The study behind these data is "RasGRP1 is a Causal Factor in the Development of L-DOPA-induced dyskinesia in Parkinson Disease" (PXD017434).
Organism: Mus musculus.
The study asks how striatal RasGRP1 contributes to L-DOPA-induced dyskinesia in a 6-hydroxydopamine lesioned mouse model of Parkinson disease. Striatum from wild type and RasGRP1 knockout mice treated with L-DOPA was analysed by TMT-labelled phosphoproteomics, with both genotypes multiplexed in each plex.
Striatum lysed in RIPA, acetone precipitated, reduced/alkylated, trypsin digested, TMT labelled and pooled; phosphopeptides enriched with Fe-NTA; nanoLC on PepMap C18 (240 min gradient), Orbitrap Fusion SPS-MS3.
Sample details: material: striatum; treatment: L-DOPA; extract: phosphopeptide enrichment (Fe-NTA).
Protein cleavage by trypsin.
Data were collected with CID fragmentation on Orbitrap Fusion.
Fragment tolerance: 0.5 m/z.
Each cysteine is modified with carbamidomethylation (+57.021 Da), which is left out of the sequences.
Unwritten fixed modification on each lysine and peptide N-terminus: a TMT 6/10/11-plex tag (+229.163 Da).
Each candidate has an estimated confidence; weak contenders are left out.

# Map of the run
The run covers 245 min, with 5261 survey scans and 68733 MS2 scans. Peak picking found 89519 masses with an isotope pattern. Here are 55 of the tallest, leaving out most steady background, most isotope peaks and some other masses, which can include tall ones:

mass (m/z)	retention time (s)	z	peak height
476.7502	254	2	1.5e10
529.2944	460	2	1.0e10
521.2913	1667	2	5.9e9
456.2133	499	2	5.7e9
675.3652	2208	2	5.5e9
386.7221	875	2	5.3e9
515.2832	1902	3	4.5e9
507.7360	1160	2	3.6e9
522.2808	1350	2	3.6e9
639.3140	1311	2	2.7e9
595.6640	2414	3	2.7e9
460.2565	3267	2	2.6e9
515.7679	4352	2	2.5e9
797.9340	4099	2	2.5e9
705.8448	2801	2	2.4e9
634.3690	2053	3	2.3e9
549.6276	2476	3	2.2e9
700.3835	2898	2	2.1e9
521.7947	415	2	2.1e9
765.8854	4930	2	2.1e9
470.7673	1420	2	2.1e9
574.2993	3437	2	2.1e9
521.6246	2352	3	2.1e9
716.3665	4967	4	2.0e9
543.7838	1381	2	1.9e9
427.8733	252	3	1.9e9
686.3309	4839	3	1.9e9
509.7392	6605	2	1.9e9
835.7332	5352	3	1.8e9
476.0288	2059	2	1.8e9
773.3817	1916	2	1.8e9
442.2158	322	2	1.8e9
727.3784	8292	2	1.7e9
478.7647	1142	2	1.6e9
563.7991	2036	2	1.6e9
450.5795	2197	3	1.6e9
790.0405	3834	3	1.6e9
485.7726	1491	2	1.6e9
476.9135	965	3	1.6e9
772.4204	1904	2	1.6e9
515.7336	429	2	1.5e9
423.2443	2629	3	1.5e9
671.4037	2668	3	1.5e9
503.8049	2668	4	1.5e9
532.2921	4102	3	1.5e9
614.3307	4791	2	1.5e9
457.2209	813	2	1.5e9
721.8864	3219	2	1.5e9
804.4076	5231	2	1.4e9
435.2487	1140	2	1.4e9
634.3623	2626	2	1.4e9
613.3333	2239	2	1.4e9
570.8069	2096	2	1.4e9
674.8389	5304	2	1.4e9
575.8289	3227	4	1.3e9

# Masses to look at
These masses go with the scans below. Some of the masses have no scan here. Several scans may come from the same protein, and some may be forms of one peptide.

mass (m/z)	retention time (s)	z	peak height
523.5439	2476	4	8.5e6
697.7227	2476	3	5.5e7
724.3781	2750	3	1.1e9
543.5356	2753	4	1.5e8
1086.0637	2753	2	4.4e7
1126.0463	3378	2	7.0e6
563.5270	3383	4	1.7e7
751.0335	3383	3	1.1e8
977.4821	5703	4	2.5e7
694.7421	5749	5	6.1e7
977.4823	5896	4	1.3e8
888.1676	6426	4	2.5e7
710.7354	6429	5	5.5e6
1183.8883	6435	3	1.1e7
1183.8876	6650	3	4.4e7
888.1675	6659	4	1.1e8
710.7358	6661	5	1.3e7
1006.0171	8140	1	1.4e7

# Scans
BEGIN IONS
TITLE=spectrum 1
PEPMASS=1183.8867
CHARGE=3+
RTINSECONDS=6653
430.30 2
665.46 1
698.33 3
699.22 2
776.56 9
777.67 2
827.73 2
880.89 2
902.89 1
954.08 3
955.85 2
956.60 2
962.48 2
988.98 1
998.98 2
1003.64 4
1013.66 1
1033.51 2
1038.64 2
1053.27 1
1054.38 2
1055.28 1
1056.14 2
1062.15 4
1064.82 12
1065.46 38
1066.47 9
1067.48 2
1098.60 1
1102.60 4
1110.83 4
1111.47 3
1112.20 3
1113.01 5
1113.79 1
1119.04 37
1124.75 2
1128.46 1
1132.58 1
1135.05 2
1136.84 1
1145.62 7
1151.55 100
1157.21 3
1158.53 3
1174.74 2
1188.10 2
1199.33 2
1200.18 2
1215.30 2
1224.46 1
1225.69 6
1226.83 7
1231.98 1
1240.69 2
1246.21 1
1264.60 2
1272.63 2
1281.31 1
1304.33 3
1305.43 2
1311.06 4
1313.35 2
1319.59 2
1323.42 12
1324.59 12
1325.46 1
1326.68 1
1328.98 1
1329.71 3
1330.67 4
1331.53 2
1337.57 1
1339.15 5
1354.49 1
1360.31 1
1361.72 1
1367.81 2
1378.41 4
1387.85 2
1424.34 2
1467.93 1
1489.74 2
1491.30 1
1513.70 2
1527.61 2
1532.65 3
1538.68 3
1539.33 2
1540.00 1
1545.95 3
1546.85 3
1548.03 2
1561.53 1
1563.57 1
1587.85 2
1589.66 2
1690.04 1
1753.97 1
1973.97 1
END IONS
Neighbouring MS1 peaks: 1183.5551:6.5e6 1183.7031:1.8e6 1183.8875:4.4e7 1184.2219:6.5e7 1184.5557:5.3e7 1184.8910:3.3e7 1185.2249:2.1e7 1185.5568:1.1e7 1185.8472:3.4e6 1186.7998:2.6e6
Rank 1: AEGAGT[+79.9663]EEEGT[+79.9663]PKESEPQAAADATEVK (98%)
Protein: Brain acid soluble protein 1 (Basp1, Q91XV3)
Interpreted peaks: precursor-H3PO4(3+) (1151.55), y16(2+) (1065.46), b11-H3PO4 (1323.42), b11-H3PO4+i (1324.59), y5 (776.56), b16-H3PO4(2+) (1062.15), y20-H2O(2+) (1304.33), b6-H3PO4 (698.33), y11 (1329.71), y13 (1545.95), b14-H3PO4(2+) (954.08), y13+i (1546.85), b22(2+) (1387.85), b10 (1240.69), y16-H2O(2+) (1056.14), b26(2+) (1587.85), y5+i (777.67), b8-H3PO4 (956.60)

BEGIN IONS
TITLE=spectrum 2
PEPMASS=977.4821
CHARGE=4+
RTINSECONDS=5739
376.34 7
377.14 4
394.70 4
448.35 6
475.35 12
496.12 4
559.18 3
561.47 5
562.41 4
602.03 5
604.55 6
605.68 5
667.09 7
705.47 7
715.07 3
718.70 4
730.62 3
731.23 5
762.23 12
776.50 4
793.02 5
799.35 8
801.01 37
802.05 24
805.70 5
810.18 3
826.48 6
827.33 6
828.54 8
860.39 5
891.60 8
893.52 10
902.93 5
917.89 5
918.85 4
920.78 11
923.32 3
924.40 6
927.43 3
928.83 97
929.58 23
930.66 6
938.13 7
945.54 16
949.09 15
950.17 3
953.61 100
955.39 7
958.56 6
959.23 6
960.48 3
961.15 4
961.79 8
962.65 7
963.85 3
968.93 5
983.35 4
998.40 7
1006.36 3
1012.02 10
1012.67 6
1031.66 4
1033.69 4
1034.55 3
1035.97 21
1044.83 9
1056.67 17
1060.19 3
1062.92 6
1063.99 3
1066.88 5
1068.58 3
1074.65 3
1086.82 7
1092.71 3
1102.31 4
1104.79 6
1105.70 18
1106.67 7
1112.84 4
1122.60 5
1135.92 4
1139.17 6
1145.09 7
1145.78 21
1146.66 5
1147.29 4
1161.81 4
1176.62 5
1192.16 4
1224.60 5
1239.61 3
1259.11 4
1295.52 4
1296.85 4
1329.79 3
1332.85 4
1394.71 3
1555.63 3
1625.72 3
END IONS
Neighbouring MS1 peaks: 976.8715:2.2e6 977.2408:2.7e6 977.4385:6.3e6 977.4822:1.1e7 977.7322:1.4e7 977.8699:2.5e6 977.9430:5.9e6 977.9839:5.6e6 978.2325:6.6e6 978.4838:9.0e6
Rank 1: KAEGAGTEEEGT[+79.9663]PKES[+79.9663]EPQAAADATEVK (90%)
Protein: Brain acid soluble protein 1 (Basp1, Q91XV3)
Interpreted peaks: b12-H3PO4(2+) (801.01), b24-H3PO4(3+) (1035.97), y15(2+) or b7-NH3 (1056.67), y7-NH3 or y21(3+) (945.54), y2 (475.35), b23-H3PO4(3+) (1012.02), b23(3+) (1044.83), y6 (891.60), y4 (705.47), y1 (376.34), y3 (604.55), y5 (776.50), y8 (1033.69), y11 (1329.79), b15-H3PO4(2+) (1092.71)

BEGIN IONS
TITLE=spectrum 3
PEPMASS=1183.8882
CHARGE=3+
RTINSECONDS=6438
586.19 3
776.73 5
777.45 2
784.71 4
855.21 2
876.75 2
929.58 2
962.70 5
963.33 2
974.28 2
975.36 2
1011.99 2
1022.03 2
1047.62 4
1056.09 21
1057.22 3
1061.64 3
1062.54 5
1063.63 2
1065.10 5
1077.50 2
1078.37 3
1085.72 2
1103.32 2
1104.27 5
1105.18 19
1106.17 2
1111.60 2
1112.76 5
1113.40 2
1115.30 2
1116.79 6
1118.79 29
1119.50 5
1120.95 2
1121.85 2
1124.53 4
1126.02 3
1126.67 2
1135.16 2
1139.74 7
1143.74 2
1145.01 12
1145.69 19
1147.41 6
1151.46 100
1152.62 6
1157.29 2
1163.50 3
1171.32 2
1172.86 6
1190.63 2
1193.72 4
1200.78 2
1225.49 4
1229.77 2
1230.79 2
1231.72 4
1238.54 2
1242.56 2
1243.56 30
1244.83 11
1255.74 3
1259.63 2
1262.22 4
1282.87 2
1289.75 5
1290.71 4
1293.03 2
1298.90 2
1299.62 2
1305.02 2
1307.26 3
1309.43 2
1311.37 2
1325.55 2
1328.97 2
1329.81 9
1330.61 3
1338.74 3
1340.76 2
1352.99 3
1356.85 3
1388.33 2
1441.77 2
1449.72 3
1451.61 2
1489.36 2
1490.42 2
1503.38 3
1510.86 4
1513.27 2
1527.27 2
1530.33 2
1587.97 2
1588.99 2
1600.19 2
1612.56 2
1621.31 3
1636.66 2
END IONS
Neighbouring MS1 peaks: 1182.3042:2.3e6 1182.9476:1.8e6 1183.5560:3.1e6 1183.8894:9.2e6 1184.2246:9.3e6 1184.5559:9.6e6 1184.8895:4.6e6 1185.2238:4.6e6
Rank 1: AEGAGTEEEGT[+79.9663]PKES[+79.9663]EPQAAADATEVK (60%); else AEGAGT[+79.9663]EEEGTPKES[+79.9663]EPQAAADATEVK (10%); else AEGAGT[+79.9663]EEEGT[+79.9663]PKESEPQAAADATEVK (10%)
The site of the modification is ambiguous.
Protein: Brain acid soluble protein 1 (Basp1, Q91XV3), if the peptide is right
Interpreted peaks for the first candidate: precursor-H3PO4(3+) (1151.46), b11-H3PO4 (1243.56), y16-H3PO4(2+) (1056.09), y16(2+) (1105.18), y11 (1329.81), y7 (962.70), b22-H3PO4(2+) (1338.74), y11+i (1330.61), b26(2+) (1587.97), b25-H3PO4(2+) (1489.36)

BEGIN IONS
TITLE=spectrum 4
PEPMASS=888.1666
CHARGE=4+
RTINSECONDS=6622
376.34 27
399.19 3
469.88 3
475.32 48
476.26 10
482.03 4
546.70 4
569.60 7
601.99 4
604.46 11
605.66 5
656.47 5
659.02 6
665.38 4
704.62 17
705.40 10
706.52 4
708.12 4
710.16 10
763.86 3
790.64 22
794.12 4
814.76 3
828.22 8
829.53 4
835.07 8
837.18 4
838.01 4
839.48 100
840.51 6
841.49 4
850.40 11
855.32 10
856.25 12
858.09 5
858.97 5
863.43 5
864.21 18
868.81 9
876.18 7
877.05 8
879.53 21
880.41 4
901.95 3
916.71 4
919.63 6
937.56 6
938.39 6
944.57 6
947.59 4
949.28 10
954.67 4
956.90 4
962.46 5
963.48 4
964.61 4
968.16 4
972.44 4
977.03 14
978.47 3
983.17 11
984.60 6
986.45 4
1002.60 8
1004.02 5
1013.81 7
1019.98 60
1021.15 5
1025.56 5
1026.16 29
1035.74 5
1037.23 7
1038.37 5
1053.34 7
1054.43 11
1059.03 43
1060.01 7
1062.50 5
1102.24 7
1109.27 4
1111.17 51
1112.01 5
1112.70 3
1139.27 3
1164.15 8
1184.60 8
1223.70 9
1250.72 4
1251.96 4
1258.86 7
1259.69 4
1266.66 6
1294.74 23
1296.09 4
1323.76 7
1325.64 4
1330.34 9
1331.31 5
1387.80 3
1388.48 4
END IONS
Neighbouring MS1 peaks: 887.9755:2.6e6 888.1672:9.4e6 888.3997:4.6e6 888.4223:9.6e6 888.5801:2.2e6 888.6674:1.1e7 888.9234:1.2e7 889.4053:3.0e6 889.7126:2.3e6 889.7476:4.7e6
Compared with scan 2, the neutral mass is about 357.26 Da lighter. Shared peaks include that scan's y1, y2, y3 and y4.
Rank 1: AEGAGT[+79.9663]EEEGT[+79.9663]PKESEPQAAADATEVK (90%)
Protein: Brain acid soluble protein 1 (Basp1, Q91XV3)
Interpreted peaks: b16(2+) (1111.17), y2 (475.32), y1 (376.34), b20(2+) (1294.74), y3 (604.46), b8 (1054.43), y2+i (476.26), y4 (705.40), b18(2+) (1223.70), b21(2+) (1330.34), y7-H2O (944.57), y7 (962.46), y4+i (706.52), y7+i (963.48)

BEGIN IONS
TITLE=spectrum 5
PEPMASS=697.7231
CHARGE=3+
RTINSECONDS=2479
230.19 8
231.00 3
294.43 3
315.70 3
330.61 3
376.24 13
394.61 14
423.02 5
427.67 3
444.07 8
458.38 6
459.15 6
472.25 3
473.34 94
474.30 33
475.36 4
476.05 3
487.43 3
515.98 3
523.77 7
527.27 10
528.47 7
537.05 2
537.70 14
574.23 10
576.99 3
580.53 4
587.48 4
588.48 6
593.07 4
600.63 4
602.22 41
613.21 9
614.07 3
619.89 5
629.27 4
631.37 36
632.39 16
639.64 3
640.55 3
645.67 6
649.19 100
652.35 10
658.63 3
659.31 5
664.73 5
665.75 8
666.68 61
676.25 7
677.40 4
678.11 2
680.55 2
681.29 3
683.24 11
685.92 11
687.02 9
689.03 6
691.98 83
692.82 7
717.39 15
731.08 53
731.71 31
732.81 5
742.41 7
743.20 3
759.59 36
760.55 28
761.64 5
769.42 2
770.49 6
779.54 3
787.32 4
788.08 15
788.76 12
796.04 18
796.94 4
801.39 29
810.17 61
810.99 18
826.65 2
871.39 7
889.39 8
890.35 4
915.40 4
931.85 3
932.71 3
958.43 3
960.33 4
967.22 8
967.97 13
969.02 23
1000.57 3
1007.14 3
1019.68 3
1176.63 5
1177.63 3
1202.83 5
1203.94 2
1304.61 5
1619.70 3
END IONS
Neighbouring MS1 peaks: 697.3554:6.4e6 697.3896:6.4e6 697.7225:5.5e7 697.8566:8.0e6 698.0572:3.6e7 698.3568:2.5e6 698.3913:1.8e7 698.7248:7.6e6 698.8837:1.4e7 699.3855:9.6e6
Rank 1: KAEGAGTEEEGTPK (99%)
Protein: Brain acid soluble protein 1 (Basp1, Q91XV3)
Interpreted peaks: y2 (473.34), precursor-H2O(3+) (691.98), b12(2+) (810.17), b9(2+) (666.68), b10(2+) (731.08), b8(2+) (602.22), b11(2+) or a3 (759.59), y4 (631.37), y2+i (474.30), b12-NH3(2+) or b12-H2O(2+) (801.39), y4+i (632.39), y12(2+) (717.39), b7(2+) (537.70), b3(2+) (394.61), y1 (376.24), y3 (574.23), y6 (889.39), y5-H2O (742.41), b3-NH3 (770.49), y11 (1304.61), b8 (1202.83), y9 (1176.63), y6+i (890.35), b1 (587.48), y9+i (1177.63), b2 (658.63), b8+i (1203.94)

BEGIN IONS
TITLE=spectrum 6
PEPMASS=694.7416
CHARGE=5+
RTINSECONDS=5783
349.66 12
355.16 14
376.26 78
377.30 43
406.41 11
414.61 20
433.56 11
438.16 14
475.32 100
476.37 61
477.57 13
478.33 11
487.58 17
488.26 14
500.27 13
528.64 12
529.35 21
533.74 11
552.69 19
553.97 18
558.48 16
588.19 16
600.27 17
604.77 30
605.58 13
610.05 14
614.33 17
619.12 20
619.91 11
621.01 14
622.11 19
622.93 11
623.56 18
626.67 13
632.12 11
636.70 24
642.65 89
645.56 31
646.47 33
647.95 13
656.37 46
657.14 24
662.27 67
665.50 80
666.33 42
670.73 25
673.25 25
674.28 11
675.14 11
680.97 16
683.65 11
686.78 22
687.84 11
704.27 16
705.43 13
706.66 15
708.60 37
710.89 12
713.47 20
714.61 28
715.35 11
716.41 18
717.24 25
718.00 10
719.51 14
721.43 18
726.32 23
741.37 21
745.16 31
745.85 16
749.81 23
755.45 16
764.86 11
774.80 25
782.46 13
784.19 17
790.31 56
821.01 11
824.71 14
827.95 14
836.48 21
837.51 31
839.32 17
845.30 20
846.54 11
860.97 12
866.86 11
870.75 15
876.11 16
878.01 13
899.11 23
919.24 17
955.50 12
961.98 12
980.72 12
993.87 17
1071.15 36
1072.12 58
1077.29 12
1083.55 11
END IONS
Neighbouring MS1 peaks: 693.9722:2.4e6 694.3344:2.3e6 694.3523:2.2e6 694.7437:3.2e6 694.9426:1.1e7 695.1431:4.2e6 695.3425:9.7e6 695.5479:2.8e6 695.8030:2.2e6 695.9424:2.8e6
Compared with scan 4, the neutral mass is about 79.97 Da lighter. The peaks in common include scan 4's y1 and y2. Shifted by that mass, divided by the ion's charge: scan 4's b16(2+) to 1071.15.
Rank 1: AEGAGTEEEGT[+79.9663]PKESEPQAAADATEVK (60%); else AEGAGTEEEGTPKES[+79.9663]EPQAAADATEVK (20%); else AEGAGT[+79.9663]EEEGTPKESEPQAAADATEVK (5%)
The site of the modification is ambiguous.
Protein: Brain acid soluble protein 1 (Basp1, Q91XV3)
Interpreted peaks for the first candidate: y2 (475.32), y11(2+) (665.50), y1 (376.26), b16(2+) (1071.15), b7 (845.30), b6 (716.41)

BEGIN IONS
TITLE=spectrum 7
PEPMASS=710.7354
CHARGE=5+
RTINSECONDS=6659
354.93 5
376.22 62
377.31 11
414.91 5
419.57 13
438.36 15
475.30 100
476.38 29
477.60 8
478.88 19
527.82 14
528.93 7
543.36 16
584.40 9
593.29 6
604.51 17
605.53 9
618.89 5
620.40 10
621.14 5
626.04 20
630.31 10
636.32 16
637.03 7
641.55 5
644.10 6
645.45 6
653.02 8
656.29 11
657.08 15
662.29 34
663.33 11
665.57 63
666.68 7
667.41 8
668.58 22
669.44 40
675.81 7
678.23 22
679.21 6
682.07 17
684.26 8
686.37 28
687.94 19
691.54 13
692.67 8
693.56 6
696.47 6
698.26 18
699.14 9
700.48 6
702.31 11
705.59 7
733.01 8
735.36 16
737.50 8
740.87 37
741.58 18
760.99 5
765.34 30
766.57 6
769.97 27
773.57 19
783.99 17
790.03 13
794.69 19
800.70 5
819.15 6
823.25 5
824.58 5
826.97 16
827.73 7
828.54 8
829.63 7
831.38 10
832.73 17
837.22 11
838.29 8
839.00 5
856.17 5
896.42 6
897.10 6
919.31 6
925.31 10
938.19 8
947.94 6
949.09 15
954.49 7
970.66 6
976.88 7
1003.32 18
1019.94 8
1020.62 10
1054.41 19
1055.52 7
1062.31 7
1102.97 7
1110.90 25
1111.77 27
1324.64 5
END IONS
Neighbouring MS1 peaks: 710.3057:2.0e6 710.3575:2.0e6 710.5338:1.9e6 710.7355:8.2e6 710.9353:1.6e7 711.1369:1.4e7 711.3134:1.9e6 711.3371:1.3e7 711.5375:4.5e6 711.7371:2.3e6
The same neutral mass as scan 4, at another charge. Shared peaks include that scan's b8, y1, y2, y3 and y4.
Rank 1: AEGAGT[+79.9663]EEEGT[+79.9663]PKESEPQAAADATEVK (80%); else AEGAGT[+79.9663]EEEGTPKES[+79.9663]EPQAAADATEVK (5%)
The site of the modification is ambiguous.
Protein: Brain acid soluble protein 1 (Basp1, Q91XV3)
Interpreted peaks for the first candidate: y2 (475.30), y11(2+) (665.57), y1 (376.22), y2+i (476.38), b16(2+) or b17-H3PO4(2+) (1110.90), y15(3+) (678.23), y13(2+) (773.57), b8 (1054.41), b6-H3PO4 (698.26), b14(2+) (1003.32), y3 (604.51), y18(3+) (790.03), precursor-H3PO4(5+) (691.54), y1+i (377.31), b7 (925.31), b6-H3PO4+i (699.14), y3+i (605.53), y4 (705.59), b8+i (1055.52), b16-H3PO4(2+) (1062.31)

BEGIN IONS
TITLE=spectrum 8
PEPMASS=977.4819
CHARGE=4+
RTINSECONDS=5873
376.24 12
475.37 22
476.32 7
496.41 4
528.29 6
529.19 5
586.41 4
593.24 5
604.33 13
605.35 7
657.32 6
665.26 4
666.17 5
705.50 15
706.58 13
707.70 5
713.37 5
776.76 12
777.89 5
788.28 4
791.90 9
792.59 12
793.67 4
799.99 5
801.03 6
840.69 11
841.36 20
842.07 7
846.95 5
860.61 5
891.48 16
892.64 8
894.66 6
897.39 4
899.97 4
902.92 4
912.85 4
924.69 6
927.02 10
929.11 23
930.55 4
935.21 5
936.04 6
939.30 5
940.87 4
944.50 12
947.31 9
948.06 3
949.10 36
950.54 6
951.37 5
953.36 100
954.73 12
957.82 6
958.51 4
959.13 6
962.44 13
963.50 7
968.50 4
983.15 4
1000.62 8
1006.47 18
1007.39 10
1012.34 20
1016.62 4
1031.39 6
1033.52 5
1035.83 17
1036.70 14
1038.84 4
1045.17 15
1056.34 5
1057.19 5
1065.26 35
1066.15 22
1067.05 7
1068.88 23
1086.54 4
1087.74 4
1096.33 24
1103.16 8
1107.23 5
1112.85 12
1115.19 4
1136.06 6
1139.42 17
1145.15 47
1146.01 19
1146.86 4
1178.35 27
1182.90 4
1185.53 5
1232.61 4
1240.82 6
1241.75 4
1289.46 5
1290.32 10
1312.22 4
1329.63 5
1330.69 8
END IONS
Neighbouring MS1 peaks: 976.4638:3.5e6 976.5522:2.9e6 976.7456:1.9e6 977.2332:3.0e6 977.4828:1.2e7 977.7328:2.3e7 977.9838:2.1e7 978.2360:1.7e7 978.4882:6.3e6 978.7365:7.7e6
The same precursor as scan 2, but 2 min later. A modification may sit on another residue here, which would move the fragments between the two sites. Recurring here: that scan's y1, y2, y3, y4, y6 and y8.
Rank 1: KAEGAGT[+79.9663]EEEGT[+79.9663]PKESEPQAAADATEVK (80%); else KAEGAGT[+79.9663]EEEGTPKES[+79.9663]EPQAAADATEVK (15%)
The site of the modification is ambiguous.
Protein: Brain acid soluble protein 1 (Basp1, Q91XV3)
Interpreted peaks for the first candidate: precursor-H3PO4(4+) (953.36), b26(3+) (1145.15), y16(2+) (1065.26), y2 (475.37), b12-H3PO4(2+) (841.36), b22(3+) (1006.47), y6 (891.48), y4 (705.50), y7 (962.44), y3 (604.33), y7-H2O or a6 (944.50), y1 (376.24), y6+i (892.64), y7+i (963.50), y2+i (476.32), b7-H3PO4(2+) (528.29), b17-H3PO4(2+) (1240.82), b9-H3PO4(2+) (657.32), y8 (1033.52), y3-H2O (586.41), y10 (1232.61)

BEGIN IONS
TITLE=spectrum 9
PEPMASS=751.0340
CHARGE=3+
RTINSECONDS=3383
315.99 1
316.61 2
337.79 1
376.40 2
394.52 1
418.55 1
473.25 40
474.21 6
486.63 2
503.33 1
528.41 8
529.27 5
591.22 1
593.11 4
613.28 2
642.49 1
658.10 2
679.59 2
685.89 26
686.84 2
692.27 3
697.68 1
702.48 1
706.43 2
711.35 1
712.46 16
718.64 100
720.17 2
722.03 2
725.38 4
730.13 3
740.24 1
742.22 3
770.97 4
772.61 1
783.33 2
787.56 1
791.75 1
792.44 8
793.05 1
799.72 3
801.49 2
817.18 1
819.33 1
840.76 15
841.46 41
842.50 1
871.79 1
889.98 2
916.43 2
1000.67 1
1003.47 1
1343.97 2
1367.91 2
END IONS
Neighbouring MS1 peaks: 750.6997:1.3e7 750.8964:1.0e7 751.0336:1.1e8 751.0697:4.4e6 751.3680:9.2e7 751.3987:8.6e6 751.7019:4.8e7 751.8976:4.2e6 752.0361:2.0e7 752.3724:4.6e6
Rank 1: KAEGAGT[+79.9663]EEEGT[+79.9663]PK (99%)
Protein: Brain acid soluble protein 1 (Basp1, Q91XV3)
Interpreted peaks: precursor-H3PO4(3+) (718.64), y2 (473.25), y5 or b12-H3PO4(2+) (840.76), b7-H3PO4(2+) (528.41), y2+i (474.21), b8-H3PO4(2+) (593.11), b10(2+) (770.97), b11(2+) (799.72)

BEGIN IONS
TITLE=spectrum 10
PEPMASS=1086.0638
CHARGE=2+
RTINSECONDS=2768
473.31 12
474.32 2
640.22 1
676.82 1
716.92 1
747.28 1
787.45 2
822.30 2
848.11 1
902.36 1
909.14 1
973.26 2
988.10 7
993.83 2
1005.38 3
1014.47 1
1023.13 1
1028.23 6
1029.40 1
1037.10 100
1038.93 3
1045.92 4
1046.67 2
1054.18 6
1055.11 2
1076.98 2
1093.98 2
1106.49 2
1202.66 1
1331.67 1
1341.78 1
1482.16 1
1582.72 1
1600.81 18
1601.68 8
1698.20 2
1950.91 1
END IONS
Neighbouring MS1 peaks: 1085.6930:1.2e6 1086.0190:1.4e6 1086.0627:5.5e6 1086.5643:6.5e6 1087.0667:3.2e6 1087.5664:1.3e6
Rank 1: KAEGAGTEEEGT[+79.9663]PK (90%)
Protein: Brain acid soluble protein 1 (Basp1, Q91XV3)
Interpreted peaks: precursor-H3PO4(2+) (1037.10), b12-H3PO4 (1600.81), y2 (473.31), b12-H3PO4+i (1601.68), b3 (787.45), y2+i (474.32), b8 (1202.66), b9 (1331.67)

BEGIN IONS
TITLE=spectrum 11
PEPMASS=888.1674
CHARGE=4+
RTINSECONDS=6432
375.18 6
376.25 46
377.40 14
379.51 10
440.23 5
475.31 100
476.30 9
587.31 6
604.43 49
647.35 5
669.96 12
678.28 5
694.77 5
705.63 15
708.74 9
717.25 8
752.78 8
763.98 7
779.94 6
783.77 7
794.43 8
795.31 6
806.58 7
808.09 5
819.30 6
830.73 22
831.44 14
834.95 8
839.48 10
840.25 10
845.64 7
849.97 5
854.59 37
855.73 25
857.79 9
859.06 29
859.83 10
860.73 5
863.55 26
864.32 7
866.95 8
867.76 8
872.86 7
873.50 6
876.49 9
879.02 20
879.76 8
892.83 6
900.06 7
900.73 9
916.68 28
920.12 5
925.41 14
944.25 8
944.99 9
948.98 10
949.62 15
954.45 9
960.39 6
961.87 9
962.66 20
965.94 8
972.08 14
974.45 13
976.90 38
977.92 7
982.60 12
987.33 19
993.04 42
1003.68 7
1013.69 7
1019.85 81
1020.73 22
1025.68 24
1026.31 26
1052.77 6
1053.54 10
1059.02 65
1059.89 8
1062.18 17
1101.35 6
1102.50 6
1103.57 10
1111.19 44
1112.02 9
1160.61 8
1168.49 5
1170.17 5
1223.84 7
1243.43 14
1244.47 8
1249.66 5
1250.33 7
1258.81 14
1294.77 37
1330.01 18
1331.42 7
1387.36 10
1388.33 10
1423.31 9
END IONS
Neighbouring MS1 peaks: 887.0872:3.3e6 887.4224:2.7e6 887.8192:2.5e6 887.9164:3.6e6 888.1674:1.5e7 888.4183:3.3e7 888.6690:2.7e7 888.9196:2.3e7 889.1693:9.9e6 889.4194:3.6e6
The same precursor as scan 4, but 3 min earlier. A modification may sit on another residue here, which would move the fragments between the two sites. The peaks in common include scan 4's b16(2+), b18(2+), b20(2+), y1, y2, y3, y4 and y7.
Rank 1: AEGAGTEEEGT[+79.9663]PKES[+79.9663]EPQAAADATEVK (95%)
Protein: Brain acid soluble protein 1 (Basp1, Q91XV3)
Interpreted peaks: y2 (475.31), y3 (604.43), y1 (376.25), b16(2+) (1111.19), b20(2+) (1294.77), y7 (962.66), b21(2+) or y11 (1330.01), b16-H3PO4(2+) (1062.18), y4 (705.63), y1+i (377.40), b8 (974.45), b9 (1103.57), b23(2+) (1423.31), y2+i (476.30), b10 (1160.61), b18(2+) (1223.84), b7 (845.64), y6-H2O (873.50)

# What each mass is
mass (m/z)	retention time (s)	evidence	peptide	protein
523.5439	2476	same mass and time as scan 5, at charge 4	KAEGAGTEEEGTPK	Basp1
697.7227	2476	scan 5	KAEGAGTEEEGTPK	Basp1
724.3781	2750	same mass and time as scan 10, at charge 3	KAEGAGTEEEGT[+79.9663]PK	Basp1
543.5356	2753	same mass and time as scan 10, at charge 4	KAEGAGTEEEGT[+79.9663]PK	Basp1
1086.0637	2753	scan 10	KAEGAGTEEEGT[+79.9663]PK	Basp1
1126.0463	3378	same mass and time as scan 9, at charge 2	KAEGAGT[+79.9663]EEEGT[+79.9663]PK	Basp1
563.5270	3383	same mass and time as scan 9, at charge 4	KAEGAGT[+79.9663]EEEGT[+79.9663]PK	Basp1
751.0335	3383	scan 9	KAEGAGT[+79.9663]EEEGT[+79.9663]PK	Basp1
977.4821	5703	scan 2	KAEGAGTEEEGT[+79.9663]PKES[+79.9663]EPQAAADATEVK	Basp1
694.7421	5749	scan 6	AEGAGTEEEGT[+79.9663]PKESEPQAAADATEVK (site uncertain)	Basp1
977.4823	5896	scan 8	KAEGAGT[+79.9663]EEEGT[+79.9663]PKESEPQAAADATEVK (site uncertain)	Basp1
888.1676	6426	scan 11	AEGAGTEEEGT[+79.9663]PKES[+79.9663]EPQAAADATEVK	Basp1
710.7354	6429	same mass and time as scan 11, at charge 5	AEGAGTEEEGT[+79.9663]PKES[+79.9663]EPQAAADATEVK	Basp1
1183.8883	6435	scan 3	AEGAGTEEEGT[+79.9663]PKES[+79.9663]EPQAAADATEVK (uncertain)	Basp1, if the peptide is right
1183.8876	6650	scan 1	AEGAGT[+79.9663]EEEGT[+79.9663]PKESEPQAAADATEVK	Basp1
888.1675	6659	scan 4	AEGAGT[+79.9663]EEEGT[+79.9663]PKESEPQAAADATEVK	Basp1
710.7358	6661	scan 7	AEGAGT[+79.9663]EEEGT[+79.9663]PKESEPQAAADATEVK (site uncertain)	Basp1
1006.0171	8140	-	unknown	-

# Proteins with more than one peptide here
- Scans 1, 2, 4, 5, 6, 7, 8, 9, 10 and 11: 3 peptides of Brain acid soluble protein 1 (Basp1, Q91XV3). These scans cover residues 25-52 of its 226 residues. Scan 3 may belong here too.